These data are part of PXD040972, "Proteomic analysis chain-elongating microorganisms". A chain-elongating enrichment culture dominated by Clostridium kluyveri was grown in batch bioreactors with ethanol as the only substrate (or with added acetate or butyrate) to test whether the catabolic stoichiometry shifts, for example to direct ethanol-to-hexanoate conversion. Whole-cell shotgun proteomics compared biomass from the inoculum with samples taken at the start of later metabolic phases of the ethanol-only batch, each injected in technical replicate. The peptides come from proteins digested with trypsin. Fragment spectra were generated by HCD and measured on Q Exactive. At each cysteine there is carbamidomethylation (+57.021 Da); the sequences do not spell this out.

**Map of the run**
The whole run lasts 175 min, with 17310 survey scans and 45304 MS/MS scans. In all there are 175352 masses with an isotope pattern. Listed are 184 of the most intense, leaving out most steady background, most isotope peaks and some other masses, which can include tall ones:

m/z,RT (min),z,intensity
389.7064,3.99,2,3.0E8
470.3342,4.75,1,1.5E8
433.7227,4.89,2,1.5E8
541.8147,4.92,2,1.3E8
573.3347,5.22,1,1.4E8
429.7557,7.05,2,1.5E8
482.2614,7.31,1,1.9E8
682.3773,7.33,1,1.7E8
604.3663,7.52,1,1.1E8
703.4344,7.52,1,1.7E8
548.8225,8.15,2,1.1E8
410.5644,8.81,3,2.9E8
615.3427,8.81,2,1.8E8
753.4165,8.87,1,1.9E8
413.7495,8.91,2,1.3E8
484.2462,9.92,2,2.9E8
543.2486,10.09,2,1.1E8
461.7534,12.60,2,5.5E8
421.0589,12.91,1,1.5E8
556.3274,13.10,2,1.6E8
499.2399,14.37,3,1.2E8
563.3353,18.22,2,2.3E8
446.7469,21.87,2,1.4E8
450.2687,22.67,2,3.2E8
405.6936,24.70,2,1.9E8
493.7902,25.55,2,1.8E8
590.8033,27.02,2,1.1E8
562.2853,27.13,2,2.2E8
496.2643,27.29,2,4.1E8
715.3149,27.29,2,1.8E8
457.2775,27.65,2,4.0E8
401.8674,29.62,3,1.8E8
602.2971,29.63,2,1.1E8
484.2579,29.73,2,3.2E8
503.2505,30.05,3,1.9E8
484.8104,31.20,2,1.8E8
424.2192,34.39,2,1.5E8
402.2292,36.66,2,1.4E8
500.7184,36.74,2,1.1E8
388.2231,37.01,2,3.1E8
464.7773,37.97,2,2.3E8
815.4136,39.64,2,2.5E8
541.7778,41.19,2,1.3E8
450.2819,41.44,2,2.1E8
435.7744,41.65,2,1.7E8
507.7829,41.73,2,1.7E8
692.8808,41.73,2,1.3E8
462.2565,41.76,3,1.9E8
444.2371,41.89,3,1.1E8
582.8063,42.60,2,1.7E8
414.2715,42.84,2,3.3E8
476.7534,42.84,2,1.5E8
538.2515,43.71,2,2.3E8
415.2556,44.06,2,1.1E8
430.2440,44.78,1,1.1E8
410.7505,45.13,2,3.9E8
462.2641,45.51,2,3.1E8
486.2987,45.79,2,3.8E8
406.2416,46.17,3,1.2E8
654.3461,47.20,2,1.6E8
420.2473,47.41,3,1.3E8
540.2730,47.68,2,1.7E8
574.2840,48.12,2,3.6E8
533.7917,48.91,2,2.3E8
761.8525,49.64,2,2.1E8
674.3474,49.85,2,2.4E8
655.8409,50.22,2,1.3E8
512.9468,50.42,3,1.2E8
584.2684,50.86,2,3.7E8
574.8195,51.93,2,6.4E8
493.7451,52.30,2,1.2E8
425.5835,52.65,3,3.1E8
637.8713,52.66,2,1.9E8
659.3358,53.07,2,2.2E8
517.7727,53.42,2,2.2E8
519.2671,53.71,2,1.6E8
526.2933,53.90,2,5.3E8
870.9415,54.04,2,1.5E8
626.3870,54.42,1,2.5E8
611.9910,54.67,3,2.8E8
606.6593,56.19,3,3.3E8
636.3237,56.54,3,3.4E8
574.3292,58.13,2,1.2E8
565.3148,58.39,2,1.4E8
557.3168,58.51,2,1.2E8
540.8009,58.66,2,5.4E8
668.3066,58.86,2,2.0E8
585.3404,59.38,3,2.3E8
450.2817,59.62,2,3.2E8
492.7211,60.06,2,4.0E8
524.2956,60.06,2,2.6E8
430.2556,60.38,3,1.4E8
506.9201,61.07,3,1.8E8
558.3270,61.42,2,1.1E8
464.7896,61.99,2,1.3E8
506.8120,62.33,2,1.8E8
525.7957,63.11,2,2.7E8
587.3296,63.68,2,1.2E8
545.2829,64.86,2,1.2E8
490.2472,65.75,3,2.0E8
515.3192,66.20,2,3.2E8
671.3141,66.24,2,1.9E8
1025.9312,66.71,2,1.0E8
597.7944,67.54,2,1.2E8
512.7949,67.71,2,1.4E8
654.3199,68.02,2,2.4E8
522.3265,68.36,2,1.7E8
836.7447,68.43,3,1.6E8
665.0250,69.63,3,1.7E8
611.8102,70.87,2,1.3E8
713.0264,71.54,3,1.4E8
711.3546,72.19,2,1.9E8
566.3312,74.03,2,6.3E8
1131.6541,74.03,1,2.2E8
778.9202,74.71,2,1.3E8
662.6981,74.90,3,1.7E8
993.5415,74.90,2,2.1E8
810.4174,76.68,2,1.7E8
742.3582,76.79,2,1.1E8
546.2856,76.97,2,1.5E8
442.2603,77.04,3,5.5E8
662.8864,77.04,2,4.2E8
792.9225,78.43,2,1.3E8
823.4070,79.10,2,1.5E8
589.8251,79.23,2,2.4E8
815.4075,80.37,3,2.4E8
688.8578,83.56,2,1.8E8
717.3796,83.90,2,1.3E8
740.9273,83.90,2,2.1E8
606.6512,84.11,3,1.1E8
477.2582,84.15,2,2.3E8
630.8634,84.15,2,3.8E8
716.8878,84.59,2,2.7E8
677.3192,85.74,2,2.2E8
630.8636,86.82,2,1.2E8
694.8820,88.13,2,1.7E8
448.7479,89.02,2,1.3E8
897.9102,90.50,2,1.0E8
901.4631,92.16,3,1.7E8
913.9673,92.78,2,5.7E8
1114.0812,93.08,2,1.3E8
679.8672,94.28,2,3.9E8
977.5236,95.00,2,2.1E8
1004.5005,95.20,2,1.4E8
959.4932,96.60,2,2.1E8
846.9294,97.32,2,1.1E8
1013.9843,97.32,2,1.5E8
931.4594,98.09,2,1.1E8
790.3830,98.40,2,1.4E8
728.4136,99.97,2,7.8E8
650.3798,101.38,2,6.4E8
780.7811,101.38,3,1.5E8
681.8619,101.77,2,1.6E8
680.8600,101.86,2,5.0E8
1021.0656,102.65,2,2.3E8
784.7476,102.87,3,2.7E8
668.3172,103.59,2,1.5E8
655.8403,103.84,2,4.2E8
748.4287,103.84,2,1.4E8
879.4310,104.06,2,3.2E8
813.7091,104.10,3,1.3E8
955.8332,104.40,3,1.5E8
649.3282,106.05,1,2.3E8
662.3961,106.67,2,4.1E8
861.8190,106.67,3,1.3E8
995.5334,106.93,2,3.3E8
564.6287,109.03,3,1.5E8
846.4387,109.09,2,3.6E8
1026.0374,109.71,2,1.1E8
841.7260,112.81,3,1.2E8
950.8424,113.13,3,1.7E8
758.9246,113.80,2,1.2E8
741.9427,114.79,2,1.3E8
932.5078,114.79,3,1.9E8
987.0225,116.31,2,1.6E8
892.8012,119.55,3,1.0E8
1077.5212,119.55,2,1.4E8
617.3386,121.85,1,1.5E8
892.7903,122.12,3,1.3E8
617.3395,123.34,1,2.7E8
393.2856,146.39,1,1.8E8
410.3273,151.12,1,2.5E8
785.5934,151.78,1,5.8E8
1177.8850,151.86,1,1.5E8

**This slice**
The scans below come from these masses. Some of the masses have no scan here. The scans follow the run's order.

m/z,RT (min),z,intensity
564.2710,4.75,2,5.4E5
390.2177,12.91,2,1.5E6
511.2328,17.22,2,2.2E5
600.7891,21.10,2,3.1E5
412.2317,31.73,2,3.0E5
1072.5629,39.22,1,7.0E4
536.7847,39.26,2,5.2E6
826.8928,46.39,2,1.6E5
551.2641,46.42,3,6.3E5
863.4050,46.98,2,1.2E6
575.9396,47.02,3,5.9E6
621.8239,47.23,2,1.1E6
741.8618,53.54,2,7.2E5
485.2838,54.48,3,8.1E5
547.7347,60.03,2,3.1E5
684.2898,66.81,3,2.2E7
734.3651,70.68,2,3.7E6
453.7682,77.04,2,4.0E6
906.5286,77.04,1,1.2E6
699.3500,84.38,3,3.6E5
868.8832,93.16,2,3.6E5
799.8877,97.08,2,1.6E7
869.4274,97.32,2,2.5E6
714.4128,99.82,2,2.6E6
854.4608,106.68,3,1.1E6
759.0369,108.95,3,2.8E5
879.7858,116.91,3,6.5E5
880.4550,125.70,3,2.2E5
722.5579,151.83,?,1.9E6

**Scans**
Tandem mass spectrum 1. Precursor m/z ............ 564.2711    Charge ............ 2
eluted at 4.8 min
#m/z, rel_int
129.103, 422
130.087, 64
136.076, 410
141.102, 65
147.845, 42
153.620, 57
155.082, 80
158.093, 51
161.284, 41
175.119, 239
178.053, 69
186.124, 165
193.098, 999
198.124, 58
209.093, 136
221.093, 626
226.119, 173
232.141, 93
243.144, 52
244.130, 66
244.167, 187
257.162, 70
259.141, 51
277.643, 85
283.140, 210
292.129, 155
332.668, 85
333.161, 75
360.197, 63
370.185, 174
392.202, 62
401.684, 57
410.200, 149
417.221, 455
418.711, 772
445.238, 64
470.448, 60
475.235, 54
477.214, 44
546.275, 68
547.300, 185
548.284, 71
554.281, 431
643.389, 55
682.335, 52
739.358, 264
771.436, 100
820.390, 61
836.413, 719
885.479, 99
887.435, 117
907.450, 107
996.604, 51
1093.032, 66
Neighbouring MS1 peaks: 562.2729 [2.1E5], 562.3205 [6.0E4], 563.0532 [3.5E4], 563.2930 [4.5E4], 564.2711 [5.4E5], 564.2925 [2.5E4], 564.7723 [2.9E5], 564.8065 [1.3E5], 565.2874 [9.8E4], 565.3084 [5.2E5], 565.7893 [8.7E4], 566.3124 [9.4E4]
Peptide candidates:
1. GYAPGQHGQGR [99%]
Peak annotations:
mz,ion
193.098,a2
418.711,y8 2+
836.413,y8
221.093,b2
417.221,y4
554.281,y5
136.076,Y immonium
739.358,y7
175.119,y1
283.140,internal PGQ
370.185,y7 2+
226.119,internal APG
292.129,b3
410.200,y8-NH3 2+
907.450,y9
232.141,y2
277.643,y5 2+
155.082,internal PG
333.161,y6-NH3 2+
360.197,y3
682.335,y6
158.093,y1-NH3
477.214,b10 2+

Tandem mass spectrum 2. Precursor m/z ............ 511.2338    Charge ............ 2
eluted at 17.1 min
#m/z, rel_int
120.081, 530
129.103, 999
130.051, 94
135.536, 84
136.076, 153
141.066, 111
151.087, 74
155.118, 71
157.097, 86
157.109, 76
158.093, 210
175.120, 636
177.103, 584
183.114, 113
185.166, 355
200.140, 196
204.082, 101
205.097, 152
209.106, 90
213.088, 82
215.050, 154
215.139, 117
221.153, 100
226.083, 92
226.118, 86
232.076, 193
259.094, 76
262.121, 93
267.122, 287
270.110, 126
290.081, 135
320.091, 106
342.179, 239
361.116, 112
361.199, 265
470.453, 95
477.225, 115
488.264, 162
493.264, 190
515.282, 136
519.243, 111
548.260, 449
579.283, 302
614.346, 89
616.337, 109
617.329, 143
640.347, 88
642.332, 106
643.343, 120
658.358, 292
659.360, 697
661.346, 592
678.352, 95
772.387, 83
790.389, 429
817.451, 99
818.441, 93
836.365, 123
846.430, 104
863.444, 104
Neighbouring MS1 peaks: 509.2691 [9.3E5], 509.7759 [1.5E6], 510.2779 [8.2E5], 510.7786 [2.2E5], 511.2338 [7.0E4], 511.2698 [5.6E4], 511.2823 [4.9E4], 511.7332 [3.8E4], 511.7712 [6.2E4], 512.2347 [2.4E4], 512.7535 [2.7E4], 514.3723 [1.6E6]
Peptide candidates:
1. ACEIACAAR [90%]
Peak annotations:
mz,ion
175.120,y1
661.346,y6
548.260,y5
790.389,y7
158.093,y1-NH3
232.076,b2
477.225,y4
361.116,b3
204.082,a2
772.387,y7-H2O
157.109,y1-H2O

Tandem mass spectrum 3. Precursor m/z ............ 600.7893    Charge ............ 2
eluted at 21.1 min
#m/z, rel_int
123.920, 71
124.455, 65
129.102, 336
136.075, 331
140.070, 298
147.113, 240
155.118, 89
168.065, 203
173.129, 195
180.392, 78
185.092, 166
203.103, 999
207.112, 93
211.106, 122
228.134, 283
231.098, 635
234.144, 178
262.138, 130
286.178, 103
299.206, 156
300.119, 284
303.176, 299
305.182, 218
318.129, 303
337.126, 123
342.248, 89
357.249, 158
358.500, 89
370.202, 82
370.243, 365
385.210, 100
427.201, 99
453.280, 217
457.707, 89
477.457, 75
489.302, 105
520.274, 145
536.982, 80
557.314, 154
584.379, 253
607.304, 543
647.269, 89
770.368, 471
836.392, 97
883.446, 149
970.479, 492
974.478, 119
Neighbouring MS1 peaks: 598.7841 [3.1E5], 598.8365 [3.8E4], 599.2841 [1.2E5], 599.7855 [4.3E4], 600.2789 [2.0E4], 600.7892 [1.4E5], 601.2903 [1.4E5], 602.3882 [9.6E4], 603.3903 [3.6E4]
Peptide candidates:
1. TESLYSSGAASK [99%]
Peak annotations:
mz,ion
203.103,a2
231.098,b2
607.304,y7
970.479,y10
770.368,y8
129.102,y1-H2O
136.075,Y immonium
318.129,b3
300.119,b3-H2O
147.113,y1
305.182,y3
234.144,y2
883.446,y9
520.274,y6

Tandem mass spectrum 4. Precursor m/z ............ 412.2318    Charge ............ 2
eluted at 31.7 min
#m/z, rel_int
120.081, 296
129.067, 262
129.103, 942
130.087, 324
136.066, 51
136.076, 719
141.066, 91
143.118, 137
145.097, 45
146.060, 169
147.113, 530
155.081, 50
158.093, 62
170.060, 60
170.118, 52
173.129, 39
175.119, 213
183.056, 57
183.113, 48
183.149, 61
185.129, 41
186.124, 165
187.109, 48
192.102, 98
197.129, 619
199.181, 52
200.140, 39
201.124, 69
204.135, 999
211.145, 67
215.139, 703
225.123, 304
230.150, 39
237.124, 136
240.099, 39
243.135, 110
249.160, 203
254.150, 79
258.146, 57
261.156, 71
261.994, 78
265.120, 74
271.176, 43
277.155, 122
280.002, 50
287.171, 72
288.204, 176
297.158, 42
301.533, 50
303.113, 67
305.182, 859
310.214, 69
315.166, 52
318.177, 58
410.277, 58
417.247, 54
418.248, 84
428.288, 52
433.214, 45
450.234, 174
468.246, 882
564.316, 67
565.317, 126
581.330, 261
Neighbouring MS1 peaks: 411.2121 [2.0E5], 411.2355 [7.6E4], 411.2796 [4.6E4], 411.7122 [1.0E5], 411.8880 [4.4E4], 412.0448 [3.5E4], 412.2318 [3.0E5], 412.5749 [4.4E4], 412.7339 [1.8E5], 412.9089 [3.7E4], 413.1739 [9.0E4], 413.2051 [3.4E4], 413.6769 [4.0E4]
Peptide candidates:
1. ELIYTGK [98%]
Peak annotations:
mz,ion
204.135,y2
129.103,y1-H2O
468.246,y4
305.182,y3
136.076,Y immonium
215.139,a2
147.113,y1
130.087,y1-NH3
225.123,b2-H2O
581.330,y5
249.160,internal IY-CO
450.234,y4-H2O
186.124,y2-H2O
237.124,internal YT-CO
277.155,internal IY
243.135,b2
265.120,internal YT
287.171,y3-H2O
187.109,y2-NH3

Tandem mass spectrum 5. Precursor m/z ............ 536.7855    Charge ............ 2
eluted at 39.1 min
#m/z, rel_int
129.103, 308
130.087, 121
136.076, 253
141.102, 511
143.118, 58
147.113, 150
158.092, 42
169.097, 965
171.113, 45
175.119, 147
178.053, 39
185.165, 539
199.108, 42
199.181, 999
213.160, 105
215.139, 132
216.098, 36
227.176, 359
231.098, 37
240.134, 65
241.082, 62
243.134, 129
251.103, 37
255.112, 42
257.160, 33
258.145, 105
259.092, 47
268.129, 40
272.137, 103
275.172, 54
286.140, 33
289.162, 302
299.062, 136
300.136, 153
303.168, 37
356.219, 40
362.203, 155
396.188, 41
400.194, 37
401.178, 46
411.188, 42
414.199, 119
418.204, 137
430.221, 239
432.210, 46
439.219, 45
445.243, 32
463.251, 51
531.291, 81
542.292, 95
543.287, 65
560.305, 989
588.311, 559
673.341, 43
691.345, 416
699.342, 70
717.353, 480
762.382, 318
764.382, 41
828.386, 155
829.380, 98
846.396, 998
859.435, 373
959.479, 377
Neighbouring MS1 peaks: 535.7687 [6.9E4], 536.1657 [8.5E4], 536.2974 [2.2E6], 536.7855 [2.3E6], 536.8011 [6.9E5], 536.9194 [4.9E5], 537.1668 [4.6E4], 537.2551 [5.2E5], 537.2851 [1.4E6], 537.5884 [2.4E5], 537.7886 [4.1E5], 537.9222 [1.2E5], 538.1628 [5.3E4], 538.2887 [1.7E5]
Peptide candidates:
1. ILEEGLENR [99%]
Peak annotations:
mz,ion
199.181,a2
846.396,y7
588.311,y5
717.353,y6
959.479,y8
227.176,b2
289.162,y2
828.386,y7-H2O
175.119,y1
418.204,y3
215.139,internal LE-CO
243.134,internal LE
414.199,internal GLEN
272.137,y2-NH3
531.291,y4
699.342,y6-H2O
241.082,internal EE-H2O
143.118,internal GL-CO
259.092,internal EE
401.178,y3-NH3
171.113,internal GL
158.092,y1-NH3
356.219,b3
231.098,internal EE-CO
400.194,y3-H2O

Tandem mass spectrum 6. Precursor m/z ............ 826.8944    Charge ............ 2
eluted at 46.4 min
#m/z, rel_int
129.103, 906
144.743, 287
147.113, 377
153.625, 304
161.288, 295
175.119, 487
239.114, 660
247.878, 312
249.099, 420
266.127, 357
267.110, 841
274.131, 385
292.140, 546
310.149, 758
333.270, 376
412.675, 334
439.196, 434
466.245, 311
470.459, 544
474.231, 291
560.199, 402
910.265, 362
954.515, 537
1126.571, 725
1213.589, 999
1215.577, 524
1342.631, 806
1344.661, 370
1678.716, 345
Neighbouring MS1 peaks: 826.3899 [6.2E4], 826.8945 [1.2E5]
Peptide candidates:
1. ATHESGDTVSMVVYR selected as M+1 [90%]
Peak annotations:
mz,ion
1213.589,y11
1342.631,y12
310.149,b3
1126.571,y10
292.140,b3-H2O
954.515,y8
175.119,y1
439.196,b4

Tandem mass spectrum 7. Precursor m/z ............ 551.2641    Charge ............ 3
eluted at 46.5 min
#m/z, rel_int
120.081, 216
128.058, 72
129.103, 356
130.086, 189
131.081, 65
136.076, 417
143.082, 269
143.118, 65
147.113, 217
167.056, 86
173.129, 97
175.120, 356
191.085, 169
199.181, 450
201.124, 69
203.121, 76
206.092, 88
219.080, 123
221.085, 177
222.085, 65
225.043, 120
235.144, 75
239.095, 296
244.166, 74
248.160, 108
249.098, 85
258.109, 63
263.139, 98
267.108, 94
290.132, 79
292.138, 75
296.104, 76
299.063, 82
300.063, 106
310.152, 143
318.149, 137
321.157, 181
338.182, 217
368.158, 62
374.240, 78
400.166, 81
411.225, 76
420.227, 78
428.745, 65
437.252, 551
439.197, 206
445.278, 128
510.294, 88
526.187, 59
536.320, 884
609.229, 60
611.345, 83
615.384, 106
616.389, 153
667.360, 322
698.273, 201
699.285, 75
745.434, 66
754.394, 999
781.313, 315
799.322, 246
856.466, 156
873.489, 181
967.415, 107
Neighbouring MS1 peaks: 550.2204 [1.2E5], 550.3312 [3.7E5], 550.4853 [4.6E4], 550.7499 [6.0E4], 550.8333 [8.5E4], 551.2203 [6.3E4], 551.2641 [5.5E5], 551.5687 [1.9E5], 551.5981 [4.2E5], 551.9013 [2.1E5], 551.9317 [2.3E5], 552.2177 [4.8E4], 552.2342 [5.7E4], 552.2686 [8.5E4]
Peptide candidates:
1. ATHESGDTVSMVVYR [99%]
Peak annotations:
mz,ion
754.394,y6
536.320,y4
437.252,y3
136.076,Y immonium
175.120,y1
667.360,y5
781.313,b8-H2O
799.322,b8
338.182,y2
439.197,b4
698.273,b7
321.157,y2-NH3
191.085,internal SM-CO
310.152,b3
318.149,internal VSM
219.080,internal SM
967.415,b10-H2O
263.139,internal VY
173.129,internal TV-CO
267.108,internal HE
249.098,internal HE-H2O
400.166,b8 2+
420.227,y3-NH3
235.144,internal VY-CO
292.138,b3-H2O
201.124,internal TV
368.158,internal THE

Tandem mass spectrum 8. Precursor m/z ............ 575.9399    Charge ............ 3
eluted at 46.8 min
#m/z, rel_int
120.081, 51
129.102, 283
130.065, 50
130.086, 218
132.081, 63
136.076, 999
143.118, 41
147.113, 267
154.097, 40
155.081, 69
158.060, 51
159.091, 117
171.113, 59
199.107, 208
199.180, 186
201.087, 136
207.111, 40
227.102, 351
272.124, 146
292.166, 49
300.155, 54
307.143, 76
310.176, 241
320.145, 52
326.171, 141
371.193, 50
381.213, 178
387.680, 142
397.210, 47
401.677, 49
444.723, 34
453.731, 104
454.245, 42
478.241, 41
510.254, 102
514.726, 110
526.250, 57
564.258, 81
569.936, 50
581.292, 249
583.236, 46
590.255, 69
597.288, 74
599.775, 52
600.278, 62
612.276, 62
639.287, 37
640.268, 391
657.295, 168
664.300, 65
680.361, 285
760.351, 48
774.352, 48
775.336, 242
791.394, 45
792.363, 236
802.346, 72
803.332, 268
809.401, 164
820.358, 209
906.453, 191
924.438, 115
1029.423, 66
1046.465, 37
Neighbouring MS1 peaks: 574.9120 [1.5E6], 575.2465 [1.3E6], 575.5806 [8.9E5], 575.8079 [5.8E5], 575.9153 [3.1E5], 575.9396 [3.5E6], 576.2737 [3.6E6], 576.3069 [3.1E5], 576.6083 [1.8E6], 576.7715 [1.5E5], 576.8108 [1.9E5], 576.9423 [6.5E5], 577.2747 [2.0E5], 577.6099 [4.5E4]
Peptide candidates:
1. QADREGYPEVAEAYK [99%]
Peak annotations:
mz,ion
136.076,Y immonium
640.268,b6-NH3
227.102,internal PE
680.361,y6
129.102,y1-H2O
803.332,b7-NH3
147.113,y1
581.292,y5
310.176,y2
792.363,a7
130.086,y1-NH3
820.358,b7
199.107,internal PE-CO
906.453,y8
381.213,y3
657.295,b6
809.401,y7
272.124,internal AEA
326.171,internal PEV
201.087,internal AE
514.726,b9-H2O 2+
453.731,y8 2+
510.254,y4
597.288,internal PEVAEA
802.346,b7-H2O
1029.423,b9-NH3
664.300,b12-H2O 2+
600.278,b5
171.113,internal VA
526.250,internal PEVAE
300.155,internal EVA
599.775,b11-H2O 2+
320.145,b6-H2O 2+
371.193,internal VAEA
569.936,precursor-H2O 3+
401.677,b7-H2O 2+
292.166,y2-H2O
397.210,internal PEVA
791.394,y7-H2O
143.118,internal VA-CO
639.287,b6-H2O
444.723,y8-H2O 2+

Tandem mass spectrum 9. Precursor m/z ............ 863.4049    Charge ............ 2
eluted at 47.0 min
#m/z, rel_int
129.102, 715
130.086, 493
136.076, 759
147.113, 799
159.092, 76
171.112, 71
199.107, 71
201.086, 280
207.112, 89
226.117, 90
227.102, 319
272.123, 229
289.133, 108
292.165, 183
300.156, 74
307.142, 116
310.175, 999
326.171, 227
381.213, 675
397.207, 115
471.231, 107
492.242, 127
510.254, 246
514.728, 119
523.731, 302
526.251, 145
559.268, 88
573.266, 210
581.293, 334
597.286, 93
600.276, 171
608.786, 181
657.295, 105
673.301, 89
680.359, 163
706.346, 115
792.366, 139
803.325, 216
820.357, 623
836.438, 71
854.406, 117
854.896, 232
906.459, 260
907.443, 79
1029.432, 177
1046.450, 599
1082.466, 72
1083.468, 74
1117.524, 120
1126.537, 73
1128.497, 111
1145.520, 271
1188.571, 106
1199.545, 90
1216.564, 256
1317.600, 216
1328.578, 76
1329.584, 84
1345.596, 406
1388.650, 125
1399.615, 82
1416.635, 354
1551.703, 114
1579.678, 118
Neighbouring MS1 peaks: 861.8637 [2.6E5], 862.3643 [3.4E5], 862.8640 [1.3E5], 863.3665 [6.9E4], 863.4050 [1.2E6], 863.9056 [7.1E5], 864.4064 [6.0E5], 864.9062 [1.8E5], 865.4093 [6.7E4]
Same neutral mass as scan 8, in a different charge state and at about the same time. Shared peaks include scan 8's b7, y1, y2, y3, y4, y5, y6 and y8.
Peptide candidates:
1. QADREGYPEVAEAYK [99%]
Peak annotations:
mz,ion
310.175,y2
147.113,y1
136.076,Y immonium
129.102,y1-H2O
381.213,y3
820.357,b7
1046.450,b9
130.086,y1-NH3
1345.596,b12
1416.635,b13
581.293,y5
227.102,internal PE
523.731,b9 2+
201.086,internal AE
1145.520,b10
906.459,y8
1216.564,b11
510.254,y4
854.896,precursor-NH3 2+
272.123,internal AEA
326.171,internal PEV
803.325,b7-NH3
1317.600,a12
573.266,b10 2+
292.165,y2-H2O
608.786,b11 2+
1029.432,b9-NH3
600.276,b5
680.359,y6
526.251,y9-H2O 2+
792.366,a7
492.242,y4-H2O
1388.650,a13
1117.524,a10
514.728,b9-H2O 2+
854.406,precursor-H2O 2+
397.207,internal PEVA
706.346,y12 2+
1128.497,b10-NH3
471.231,b4
657.295,b6
597.286,internal PEVAEA
1199.545,b11-NH3
673.301,b12 2+
1329.584,b12-NH3 isotope
1399.615,b13-NH3
1328.578,b12-NH3
300.156,internal EVA
1126.537,y10
199.107,internal PE-CO
171.112,internal VA

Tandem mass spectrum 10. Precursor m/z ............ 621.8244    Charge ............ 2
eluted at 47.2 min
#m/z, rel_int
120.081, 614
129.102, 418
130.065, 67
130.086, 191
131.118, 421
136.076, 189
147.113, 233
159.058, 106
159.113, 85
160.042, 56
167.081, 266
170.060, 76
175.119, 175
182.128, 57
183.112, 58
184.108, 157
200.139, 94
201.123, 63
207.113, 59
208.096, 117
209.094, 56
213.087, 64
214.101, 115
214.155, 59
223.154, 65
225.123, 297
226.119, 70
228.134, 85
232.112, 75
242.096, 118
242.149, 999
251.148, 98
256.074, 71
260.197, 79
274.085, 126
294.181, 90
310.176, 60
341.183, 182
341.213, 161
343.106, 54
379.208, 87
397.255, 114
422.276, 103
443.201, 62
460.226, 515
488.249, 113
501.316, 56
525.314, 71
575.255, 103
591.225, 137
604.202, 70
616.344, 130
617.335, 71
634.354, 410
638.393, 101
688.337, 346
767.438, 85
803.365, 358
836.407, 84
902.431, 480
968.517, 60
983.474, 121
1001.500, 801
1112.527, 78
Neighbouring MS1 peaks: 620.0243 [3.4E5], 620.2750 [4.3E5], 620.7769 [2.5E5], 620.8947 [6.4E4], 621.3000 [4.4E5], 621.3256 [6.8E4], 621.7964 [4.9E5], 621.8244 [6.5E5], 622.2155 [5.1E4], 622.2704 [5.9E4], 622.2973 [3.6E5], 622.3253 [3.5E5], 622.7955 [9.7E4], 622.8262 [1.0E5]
Peptide candidates:
1. IQVVDIDNGNR [99%]
Peak annotations:
mz,ion
242.149,b2
1001.500,y9
460.226,y4
902.431,y8
803.365,y7
688.337,y6
225.123,b2-NH3
175.119,y1
575.255,y5
422.276,b4-H2O
200.139,internal QV-CO
228.134,internal QV
1112.527,y10-NH3
443.201,y4-NH3
214.155,a2

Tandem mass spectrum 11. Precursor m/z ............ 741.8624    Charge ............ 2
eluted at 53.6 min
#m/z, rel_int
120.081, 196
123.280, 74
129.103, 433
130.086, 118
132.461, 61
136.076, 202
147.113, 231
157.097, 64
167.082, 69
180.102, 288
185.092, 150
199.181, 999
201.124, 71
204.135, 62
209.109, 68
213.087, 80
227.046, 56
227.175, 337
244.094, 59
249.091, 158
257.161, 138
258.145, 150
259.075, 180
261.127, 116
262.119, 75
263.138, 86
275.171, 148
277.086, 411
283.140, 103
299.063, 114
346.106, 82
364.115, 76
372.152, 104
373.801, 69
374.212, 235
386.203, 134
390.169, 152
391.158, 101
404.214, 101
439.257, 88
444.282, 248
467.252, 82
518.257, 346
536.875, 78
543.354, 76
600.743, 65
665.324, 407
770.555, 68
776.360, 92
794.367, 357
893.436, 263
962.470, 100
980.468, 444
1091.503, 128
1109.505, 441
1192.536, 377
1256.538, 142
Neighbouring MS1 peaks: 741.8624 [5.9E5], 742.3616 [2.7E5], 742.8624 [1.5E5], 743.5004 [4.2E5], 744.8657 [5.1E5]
Peptide candidates:
1. IIM[+15.9949]ESVEFNEQK [99%]
Peak annotations:
mz,ion
199.181,a2
980.468,y8
1109.505,y9
129.103,y1-H2O
277.086,internal M[+15.9949]E
665.324,y5
794.367,y6
518.257,y4
227.175,b2
893.436,y7
374.212,b3
147.113,y1
120.081,F immonium
259.075,internal M[+15.9949]E-H2O
249.091,internal M[+15.9949]E-CO
390.169,internal IM[+15.9949]E
258.145,y2-NH3
275.171,y2
1256.538,y10
257.161,y2-H2O
386.203,y3-H2O
1091.503,y9-H2O
130.086,y1-NH3
261.127,internal IM[+15.9949]
372.152,internal NEQ
391.158,internal EFN
404.214,y3
776.360,y6-H2O
439.257,b4-CH4SO
346.106,internal M[+15.9949]ES-H2O
364.115,internal M[+15.9949]ES
262.119,internal FN
244.094,internal NE

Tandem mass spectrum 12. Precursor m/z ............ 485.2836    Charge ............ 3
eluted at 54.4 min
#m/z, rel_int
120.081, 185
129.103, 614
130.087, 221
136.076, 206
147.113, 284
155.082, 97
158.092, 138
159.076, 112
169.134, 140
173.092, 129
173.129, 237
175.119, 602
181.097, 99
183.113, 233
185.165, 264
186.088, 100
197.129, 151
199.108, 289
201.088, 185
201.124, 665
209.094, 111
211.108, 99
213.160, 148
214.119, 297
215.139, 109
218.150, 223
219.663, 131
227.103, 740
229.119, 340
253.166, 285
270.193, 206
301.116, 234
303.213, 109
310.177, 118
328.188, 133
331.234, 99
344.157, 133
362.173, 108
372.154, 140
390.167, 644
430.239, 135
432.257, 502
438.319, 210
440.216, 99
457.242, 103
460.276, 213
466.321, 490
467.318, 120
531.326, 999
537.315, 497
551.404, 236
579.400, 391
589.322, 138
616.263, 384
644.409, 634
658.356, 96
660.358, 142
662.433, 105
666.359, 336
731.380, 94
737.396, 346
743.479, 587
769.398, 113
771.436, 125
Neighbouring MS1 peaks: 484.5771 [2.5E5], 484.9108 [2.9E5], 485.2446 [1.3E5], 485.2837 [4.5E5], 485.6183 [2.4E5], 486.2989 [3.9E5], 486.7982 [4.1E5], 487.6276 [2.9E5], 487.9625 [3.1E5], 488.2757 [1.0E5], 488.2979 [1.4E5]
Peptide candidates:
1. IRPVLTNAEELAK [99%]
Peak annotations:
mz,ion
201.124,y2-NH3
129.103,y1-H2O
175.119,b3-H2O 2+
579.400,b5
253.166,b2-NH3
147.113,y1
551.404,a5
218.150,y2
130.087,y1-NH3
460.276,y4
270.193,b2
660.358,y6
589.322,y5
662.433,b6-H2O
331.234,y3

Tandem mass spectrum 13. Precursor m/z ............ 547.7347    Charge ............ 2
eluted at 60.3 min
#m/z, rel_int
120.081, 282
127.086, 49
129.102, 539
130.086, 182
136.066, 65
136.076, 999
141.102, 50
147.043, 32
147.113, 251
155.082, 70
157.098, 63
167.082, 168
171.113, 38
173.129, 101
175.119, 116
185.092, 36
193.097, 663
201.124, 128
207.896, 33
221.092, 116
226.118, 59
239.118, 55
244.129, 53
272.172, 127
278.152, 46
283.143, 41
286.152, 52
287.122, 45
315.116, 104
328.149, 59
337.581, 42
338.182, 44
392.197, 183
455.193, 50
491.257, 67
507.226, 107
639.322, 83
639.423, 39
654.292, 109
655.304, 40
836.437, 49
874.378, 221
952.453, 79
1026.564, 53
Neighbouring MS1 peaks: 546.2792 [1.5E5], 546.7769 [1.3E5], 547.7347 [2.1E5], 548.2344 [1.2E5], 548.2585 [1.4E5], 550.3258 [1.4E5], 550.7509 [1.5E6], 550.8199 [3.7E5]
Peptide candidates:
1. GYGYFDGGMK [99%]
Peak annotations:
mz,ion
136.076,Y immonium
193.097,a2
129.102,y1-H2O
120.081,F immonium
147.113,y1
874.378,y8
392.197,y4
130.086,y1-NH3
221.092,b2
654.292,y6
507.226,y5
278.152,y2

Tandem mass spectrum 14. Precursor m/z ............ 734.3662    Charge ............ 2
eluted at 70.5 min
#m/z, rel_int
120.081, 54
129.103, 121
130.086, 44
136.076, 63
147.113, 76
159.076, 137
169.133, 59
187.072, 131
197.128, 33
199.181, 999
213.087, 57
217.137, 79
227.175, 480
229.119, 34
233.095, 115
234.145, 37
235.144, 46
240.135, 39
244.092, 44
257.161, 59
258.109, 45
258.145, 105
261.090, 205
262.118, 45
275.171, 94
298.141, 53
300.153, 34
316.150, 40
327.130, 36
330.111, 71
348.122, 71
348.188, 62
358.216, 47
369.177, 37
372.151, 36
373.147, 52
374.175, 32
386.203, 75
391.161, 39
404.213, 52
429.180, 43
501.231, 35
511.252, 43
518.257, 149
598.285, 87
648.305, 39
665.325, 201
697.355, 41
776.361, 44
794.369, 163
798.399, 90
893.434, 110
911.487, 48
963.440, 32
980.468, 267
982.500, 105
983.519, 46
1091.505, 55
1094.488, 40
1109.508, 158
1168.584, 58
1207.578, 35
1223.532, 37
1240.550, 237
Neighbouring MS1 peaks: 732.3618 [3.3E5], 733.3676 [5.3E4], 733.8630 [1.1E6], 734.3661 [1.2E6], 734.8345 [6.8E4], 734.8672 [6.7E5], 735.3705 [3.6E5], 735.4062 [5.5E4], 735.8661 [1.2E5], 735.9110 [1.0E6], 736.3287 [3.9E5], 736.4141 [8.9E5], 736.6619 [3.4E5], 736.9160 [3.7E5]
Peptide candidates:
1. IIMESVEFNEQK selected as M+1 [99%]
Peak annotations:
mz,ion
199.181,a2
227.175,b2
980.468,y8
1240.550,y10
261.090,internal ME
665.325,y5
794.369,y6
1109.508,y9
518.257,y4
129.103,y1-H2O
233.095,internal ME-CO
893.434,y7
258.145,y2-NH3
275.171,y2
147.113,y1
386.203,y3-H2O
348.122,internal MES
330.111,internal MES-H2O
257.161,y2-H2O
1091.505,y9-H2O
120.081,F immonium
298.141,internal ESV-H2O
404.213,y3
358.216,b3
258.109,internal EQ
262.118,internal FN
130.086,y1-NH3
776.361,y6-H2O
244.092,internal NE
316.150,internal ESV
648.305,y5-NH3
391.161,internal EFN
1223.532,y10-NH3
372.151,internal NEQ
501.231,y4-NH3
229.119,internal VE
963.440,y8-NH3
374.175,internal IME

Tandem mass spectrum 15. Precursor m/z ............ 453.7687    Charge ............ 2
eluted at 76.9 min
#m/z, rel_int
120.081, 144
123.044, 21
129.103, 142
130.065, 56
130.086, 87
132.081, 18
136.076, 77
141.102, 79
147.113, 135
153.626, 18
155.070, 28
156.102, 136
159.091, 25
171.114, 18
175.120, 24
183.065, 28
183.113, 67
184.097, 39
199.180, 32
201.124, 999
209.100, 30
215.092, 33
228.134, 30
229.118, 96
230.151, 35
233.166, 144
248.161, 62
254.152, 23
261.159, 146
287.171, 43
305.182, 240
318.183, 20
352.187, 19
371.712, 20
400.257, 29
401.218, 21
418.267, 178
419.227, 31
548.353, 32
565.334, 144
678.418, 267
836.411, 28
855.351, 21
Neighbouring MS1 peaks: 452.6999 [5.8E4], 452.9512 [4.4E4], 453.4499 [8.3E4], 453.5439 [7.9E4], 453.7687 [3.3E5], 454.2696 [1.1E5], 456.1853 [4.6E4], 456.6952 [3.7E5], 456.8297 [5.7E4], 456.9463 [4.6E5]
Peptide candidates:
1. DILFIGTK [99%]
Peak annotations:
mz,ion
201.124,a2
678.418,y6
305.182,y3
418.267,y4
261.159,internal LF
565.334,y5
120.081,F immonium
233.166,internal LF-CO
129.103,y1-H2O
147.113,y1
229.118,b2
130.086,y1-NH3
248.161,y2
287.171,y3-H2O
230.151,y2-H2O
419.227,internal FIGT
400.257,y4-H2O
318.183,internal FIG
171.114,internal IG

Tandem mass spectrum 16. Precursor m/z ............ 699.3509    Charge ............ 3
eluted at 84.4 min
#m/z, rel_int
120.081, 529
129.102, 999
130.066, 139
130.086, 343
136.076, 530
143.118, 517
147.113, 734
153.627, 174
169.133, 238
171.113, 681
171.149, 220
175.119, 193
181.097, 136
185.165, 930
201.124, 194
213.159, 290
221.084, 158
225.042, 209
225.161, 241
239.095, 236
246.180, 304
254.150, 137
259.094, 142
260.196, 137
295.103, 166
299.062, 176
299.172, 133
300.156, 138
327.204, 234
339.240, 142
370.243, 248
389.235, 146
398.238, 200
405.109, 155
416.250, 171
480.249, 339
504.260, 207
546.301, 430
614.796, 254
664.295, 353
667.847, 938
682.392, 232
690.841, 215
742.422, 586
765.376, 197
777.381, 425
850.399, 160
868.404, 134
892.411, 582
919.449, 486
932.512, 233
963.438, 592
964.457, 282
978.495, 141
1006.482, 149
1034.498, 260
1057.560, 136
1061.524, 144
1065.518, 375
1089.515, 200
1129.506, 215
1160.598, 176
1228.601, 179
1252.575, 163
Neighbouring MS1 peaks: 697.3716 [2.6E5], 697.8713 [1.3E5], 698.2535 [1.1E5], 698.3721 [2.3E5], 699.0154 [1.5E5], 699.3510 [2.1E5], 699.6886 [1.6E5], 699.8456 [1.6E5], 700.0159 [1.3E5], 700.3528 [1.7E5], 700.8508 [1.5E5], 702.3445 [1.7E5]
Peptide candidates:
1. IVKPTTYEEAADICDELK selected as M+1 [99%]
Peak annotations:
mz,ion
129.102,y1-H2O
185.165,a2
147.113,y1
963.438,y8
892.411,y7
136.076,Y immonium
777.381,y6
664.295,y5
130.086,y1-NH3
213.159,b2
1034.498,y9
327.204,internal KPT
932.512,b8
504.260,y4
405.109,internal CDE
389.235,y3
300.156,internal PTT
260.196,y2

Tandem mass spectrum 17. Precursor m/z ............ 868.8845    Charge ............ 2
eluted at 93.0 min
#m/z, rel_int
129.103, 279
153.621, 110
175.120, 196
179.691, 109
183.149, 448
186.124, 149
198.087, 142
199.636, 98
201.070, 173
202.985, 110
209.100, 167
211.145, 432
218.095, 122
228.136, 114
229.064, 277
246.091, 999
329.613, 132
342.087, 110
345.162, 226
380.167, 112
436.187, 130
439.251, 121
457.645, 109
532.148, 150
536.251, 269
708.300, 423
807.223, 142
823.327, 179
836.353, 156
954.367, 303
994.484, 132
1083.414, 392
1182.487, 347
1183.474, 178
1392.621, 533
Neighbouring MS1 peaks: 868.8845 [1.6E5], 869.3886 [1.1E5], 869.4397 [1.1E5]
Peptide candidates:
1. MNVPLVEMDGDEMTR [99%]
Peak annotations:
mz,ion
246.091,b2
1392.621,y12
183.149,internal PL-CO
211.145,internal PL
708.300,y6
1083.414,y9
1182.487,y10
954.367,y8
229.064,b2-NH3
536.251,y4
345.162,b3
175.120,y1
823.327,y7
218.095,a2

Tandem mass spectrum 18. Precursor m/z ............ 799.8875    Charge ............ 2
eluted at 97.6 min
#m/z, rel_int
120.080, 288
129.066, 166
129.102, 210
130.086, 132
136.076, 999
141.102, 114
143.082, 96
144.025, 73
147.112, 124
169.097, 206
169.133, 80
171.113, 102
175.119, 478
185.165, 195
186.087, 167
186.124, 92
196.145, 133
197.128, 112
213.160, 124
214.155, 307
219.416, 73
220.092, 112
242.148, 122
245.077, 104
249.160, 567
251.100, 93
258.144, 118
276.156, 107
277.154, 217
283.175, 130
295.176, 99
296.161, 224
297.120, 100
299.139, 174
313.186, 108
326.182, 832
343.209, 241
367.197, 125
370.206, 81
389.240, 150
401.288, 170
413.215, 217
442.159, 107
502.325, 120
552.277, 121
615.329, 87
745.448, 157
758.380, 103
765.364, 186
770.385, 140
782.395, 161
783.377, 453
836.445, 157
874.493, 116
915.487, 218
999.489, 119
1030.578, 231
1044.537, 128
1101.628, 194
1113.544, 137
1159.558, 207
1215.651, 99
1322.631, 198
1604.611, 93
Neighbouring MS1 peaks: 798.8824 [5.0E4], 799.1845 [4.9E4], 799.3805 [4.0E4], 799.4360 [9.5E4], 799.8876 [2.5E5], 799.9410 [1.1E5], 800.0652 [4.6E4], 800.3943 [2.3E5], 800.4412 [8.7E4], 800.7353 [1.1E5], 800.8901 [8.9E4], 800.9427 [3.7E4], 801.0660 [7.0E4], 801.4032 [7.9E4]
Peptide candidates:
1. IYYDEDGNLDLLR [99%]
Peak annotations:
mz,ion
136.076,Y immonium
249.160,a2
175.119,y1
915.487,y8
277.154,b2
1159.558,y10
1322.631,y11
401.288,y3
1044.537,y9
442.159,internal YYD

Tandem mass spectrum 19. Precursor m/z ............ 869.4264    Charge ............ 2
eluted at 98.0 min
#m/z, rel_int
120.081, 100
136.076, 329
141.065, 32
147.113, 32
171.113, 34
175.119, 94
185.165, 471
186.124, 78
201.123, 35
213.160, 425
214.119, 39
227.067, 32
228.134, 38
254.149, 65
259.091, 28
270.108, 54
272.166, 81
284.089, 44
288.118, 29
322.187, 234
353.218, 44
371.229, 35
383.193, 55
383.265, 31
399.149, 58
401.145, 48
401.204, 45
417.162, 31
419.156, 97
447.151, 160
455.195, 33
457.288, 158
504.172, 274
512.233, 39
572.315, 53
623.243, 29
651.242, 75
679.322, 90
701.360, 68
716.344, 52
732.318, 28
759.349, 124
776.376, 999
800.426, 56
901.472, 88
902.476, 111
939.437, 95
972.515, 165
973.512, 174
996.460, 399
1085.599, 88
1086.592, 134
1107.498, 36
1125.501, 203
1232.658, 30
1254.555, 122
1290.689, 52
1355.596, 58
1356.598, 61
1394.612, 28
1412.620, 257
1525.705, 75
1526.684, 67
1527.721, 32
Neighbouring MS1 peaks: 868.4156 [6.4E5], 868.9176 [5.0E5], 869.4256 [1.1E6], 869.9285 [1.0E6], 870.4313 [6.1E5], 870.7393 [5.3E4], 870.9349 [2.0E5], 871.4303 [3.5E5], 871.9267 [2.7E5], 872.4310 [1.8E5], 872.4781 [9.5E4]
Peptide candidates:
1. IVIGTEEGYPPMEFR [99%]
Peak annotations:
mz,ion
776.376,y6
185.165,a2
213.160,b2
996.460,y8
136.076,Y immonium
1412.620,y12
322.187,y2
1125.501,y9
759.349,y6-NH3
1254.555,y10
120.081,F immonium
939.437,y7
175.119,y1
679.322,y5
1525.705,y13
1356.598,y11 isotope
1355.596,y11
270.108,internal GTE-H2O
401.204,internal IGTE
1107.498,y9-H2O
371.229,internal VIGT
171.113,internal IG
455.195,internal PPME
383.265,b4
417.162,internal GTEE
288.118,internal GTE
259.091,internal EE
1394.612,y12-H2O

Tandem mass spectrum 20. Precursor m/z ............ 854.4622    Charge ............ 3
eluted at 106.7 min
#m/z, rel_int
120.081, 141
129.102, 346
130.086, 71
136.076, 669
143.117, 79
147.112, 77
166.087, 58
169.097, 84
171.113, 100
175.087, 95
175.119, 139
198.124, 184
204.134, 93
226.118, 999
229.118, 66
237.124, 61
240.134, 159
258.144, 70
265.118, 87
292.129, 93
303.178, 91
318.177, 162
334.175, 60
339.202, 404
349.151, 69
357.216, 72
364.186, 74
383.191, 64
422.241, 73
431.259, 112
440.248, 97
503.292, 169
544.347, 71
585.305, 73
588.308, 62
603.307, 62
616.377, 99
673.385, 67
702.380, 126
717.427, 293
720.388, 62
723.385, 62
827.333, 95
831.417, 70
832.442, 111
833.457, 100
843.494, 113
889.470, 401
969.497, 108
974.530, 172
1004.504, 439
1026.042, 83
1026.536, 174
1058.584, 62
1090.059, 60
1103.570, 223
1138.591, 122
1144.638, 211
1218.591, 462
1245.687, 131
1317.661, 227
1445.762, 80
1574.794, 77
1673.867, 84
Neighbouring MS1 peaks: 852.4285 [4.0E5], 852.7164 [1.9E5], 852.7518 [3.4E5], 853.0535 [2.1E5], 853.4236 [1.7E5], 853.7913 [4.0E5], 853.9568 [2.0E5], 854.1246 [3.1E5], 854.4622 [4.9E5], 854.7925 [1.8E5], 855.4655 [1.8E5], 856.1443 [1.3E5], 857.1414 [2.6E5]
Peptide candidates:
1. LGIPQITYVEKVDVDGDTLTVQR selected as M+2 [99%]
Peak annotations:
mz,ion
226.118,internal PQ
136.076,Y immonium
1218.591,y11
1004.504,y9
339.202,internal IPQ
889.470,y8
717.427,y6
1317.661,y12
1103.570,y10
198.124,internal PQ-CO
1026.536,y18 2+ isotope
503.292,y4
240.134,internal EK-H2O
175.119,y1
702.380,internal PQITYV
1138.591,y20 2+
832.442,y7
969.497,y17 2+
171.113,b2
616.377,y5
440.248,internal PQIT
303.178,y2
265.118,internal TY
1673.867,y15
1026.042,y18 2+
1445.762,y13
143.117,a2
1574.794,y14
364.186,internal TYV
357.216,internal VEK
258.144,internal EK
229.118,internal VE
720.388,b13-NH3 2+
723.385,y13 2+
237.124,internal TY-CO
1090.059,y19 2+

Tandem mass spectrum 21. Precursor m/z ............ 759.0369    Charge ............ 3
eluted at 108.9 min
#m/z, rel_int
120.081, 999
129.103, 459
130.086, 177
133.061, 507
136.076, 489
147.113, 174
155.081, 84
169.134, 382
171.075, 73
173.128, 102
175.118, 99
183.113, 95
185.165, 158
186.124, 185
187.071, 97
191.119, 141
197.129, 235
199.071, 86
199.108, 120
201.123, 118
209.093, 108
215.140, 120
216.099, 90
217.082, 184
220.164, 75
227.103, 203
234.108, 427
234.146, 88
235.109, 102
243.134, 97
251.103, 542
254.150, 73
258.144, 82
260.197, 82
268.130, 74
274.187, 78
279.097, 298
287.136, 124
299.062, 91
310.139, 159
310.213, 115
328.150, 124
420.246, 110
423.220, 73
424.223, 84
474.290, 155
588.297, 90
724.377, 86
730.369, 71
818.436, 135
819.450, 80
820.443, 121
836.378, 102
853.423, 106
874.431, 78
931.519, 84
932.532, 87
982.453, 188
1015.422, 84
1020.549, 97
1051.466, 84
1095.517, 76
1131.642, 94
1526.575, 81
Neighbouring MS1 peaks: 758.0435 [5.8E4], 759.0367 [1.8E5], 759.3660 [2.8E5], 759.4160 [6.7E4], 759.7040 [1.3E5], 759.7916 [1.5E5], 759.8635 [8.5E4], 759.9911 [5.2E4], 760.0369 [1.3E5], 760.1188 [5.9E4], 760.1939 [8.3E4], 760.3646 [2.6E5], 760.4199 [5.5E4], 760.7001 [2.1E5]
Peptide candidates:
1. DYFGKLEEICKPETIFATN [90%]
Peak annotations:
mz,ion
120.081,F immonium
251.103,a2
133.061,y1
136.076,Y immonium
234.108,y2
279.097,b2
197.129,internal TI-H2O
227.103,internal PE
982.453,b8
186.124,internal GK
217.082,y2-NH3
310.139,internal PET-H2O
328.150,internal PET
287.136,y3-H2O
199.108,internal PE-CO
215.140,internal TI
209.093,internal PE-H2O
853.423,b7
836.378,b7-NH3
1020.549,y9
243.134,internal LE
216.099,y2-H2O
724.377,b6
874.431,y8-H2O
1095.517,b9

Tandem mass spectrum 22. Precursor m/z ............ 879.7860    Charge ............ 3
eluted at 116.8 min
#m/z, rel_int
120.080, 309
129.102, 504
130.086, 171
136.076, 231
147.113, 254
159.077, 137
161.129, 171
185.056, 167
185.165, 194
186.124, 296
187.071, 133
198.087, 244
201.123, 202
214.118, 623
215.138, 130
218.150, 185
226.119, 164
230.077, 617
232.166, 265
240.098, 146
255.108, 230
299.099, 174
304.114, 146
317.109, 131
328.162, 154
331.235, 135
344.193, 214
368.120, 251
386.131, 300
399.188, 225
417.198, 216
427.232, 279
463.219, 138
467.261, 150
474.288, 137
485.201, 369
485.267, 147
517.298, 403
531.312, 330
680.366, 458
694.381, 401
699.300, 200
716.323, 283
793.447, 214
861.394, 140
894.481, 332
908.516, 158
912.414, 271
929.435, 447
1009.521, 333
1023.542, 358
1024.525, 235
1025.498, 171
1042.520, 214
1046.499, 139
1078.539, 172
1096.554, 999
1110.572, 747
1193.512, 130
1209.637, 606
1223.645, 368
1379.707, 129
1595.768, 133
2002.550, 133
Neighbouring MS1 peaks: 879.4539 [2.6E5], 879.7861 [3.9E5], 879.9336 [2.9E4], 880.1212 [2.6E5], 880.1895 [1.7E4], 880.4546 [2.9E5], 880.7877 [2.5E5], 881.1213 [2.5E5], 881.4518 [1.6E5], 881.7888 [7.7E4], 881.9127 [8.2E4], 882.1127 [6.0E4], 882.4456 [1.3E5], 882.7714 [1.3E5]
Peptide candidates:
1. DNSSVNINVIGGTGVISDTLYGEIAK selected as M+1 [85%]
Peak annotations:
mz,ion
1096.554,y10
230.077,b2
1209.637,y11
129.102,y1-H2O
680.366,y6
517.298,y5
485.201,b5-H2O
1009.521,y9
386.131,b4-H2O
147.113,y1
136.076,Y immonium
417.198,internal ISDT
793.447,y7
201.123,y2-NH3
218.150,y2
299.099,b3-H2O
1078.539,y10-H2O
130.086,y1-NH3
304.114,internal SDT
463.219,internal LYGE
331.235,y3
317.109,b3

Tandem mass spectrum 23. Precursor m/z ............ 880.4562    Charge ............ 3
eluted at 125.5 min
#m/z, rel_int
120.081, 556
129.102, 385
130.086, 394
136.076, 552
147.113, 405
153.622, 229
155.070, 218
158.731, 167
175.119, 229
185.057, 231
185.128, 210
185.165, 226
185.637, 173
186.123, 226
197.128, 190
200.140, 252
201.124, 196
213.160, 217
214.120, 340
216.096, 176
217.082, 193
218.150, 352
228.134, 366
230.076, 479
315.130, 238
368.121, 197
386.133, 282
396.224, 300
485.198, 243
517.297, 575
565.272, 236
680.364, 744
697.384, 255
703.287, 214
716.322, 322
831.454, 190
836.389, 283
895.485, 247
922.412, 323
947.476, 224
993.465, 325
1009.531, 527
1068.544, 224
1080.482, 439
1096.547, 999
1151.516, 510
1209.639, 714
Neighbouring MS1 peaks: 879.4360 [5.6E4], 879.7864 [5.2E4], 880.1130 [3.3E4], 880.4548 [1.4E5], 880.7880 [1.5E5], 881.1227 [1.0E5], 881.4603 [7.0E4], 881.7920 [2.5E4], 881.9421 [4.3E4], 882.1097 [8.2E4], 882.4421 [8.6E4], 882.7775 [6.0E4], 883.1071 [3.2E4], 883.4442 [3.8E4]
Peptide candidates:
1. DNSSVNINVIGGTGVISDTLYGEIAK selected as M+3 [85%]
Peak annotations:
mz,ion
1096.547,y10
680.364,y6
1209.639,y11
517.297,y5
136.076,Y immonium
1009.531,y9
230.076,b2
147.113,y1
130.086,y1-NH3
129.102,y1-H2O
228.134,internal NI
218.150,y2
214.120,internal VN
386.133,b4-H2O
200.140,y2-H2O
485.198,b5-H2O
185.165,internal VI-CO
186.123,internal VN-CO
213.160,internal VI
185.128,internal IA
201.124,y2-NH3
217.082,internal DT
216.096,internal GGT

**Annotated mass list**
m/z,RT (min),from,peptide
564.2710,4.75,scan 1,GYAPGQHGQGR
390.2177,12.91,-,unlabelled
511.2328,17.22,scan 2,ACEIACAAR
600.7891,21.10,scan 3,TESLYSSGAASK
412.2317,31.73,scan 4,ELIYTGK
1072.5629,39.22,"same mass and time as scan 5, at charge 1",ILEEGLENR
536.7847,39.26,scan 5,ILEEGLENR
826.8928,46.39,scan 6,ATHESGDTVSMVVYR selected as M+1
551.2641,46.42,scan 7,ATHESGDTVSMVVYR
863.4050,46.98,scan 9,QADREGYPEVAEAYK
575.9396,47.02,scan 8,QADREGYPEVAEAYK
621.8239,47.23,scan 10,IQVVDIDNGNR
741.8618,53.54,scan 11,IIM[+15.9949]ESVEFNEQK
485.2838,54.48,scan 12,IRPVLTNAEELAK
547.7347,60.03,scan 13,GYGYFDGGMK
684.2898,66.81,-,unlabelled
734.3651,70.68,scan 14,IIMESVEFNEQK selected as M+1
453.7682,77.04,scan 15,DILFIGTK
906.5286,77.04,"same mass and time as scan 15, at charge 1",DILFIGTK
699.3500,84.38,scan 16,IVKPTTYEEAADICDELK selected as M+1
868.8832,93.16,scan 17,MNVPLVEMDGDEMTR
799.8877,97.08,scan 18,IYYDEDGNLDLLR
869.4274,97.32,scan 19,IVIGTEEGYPPMEFR
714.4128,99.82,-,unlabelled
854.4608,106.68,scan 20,LGIPQITYVEKVDVDGDTLTVQR selected as M+2
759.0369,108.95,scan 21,DYFGKLEEICKPETIFATN
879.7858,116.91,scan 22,DNSSVNINVIGGTGVISDTLYGEIAK selected as M+1
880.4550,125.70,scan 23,DNSSVNINVIGGTGVISDTLYGEIAK selected as M+3
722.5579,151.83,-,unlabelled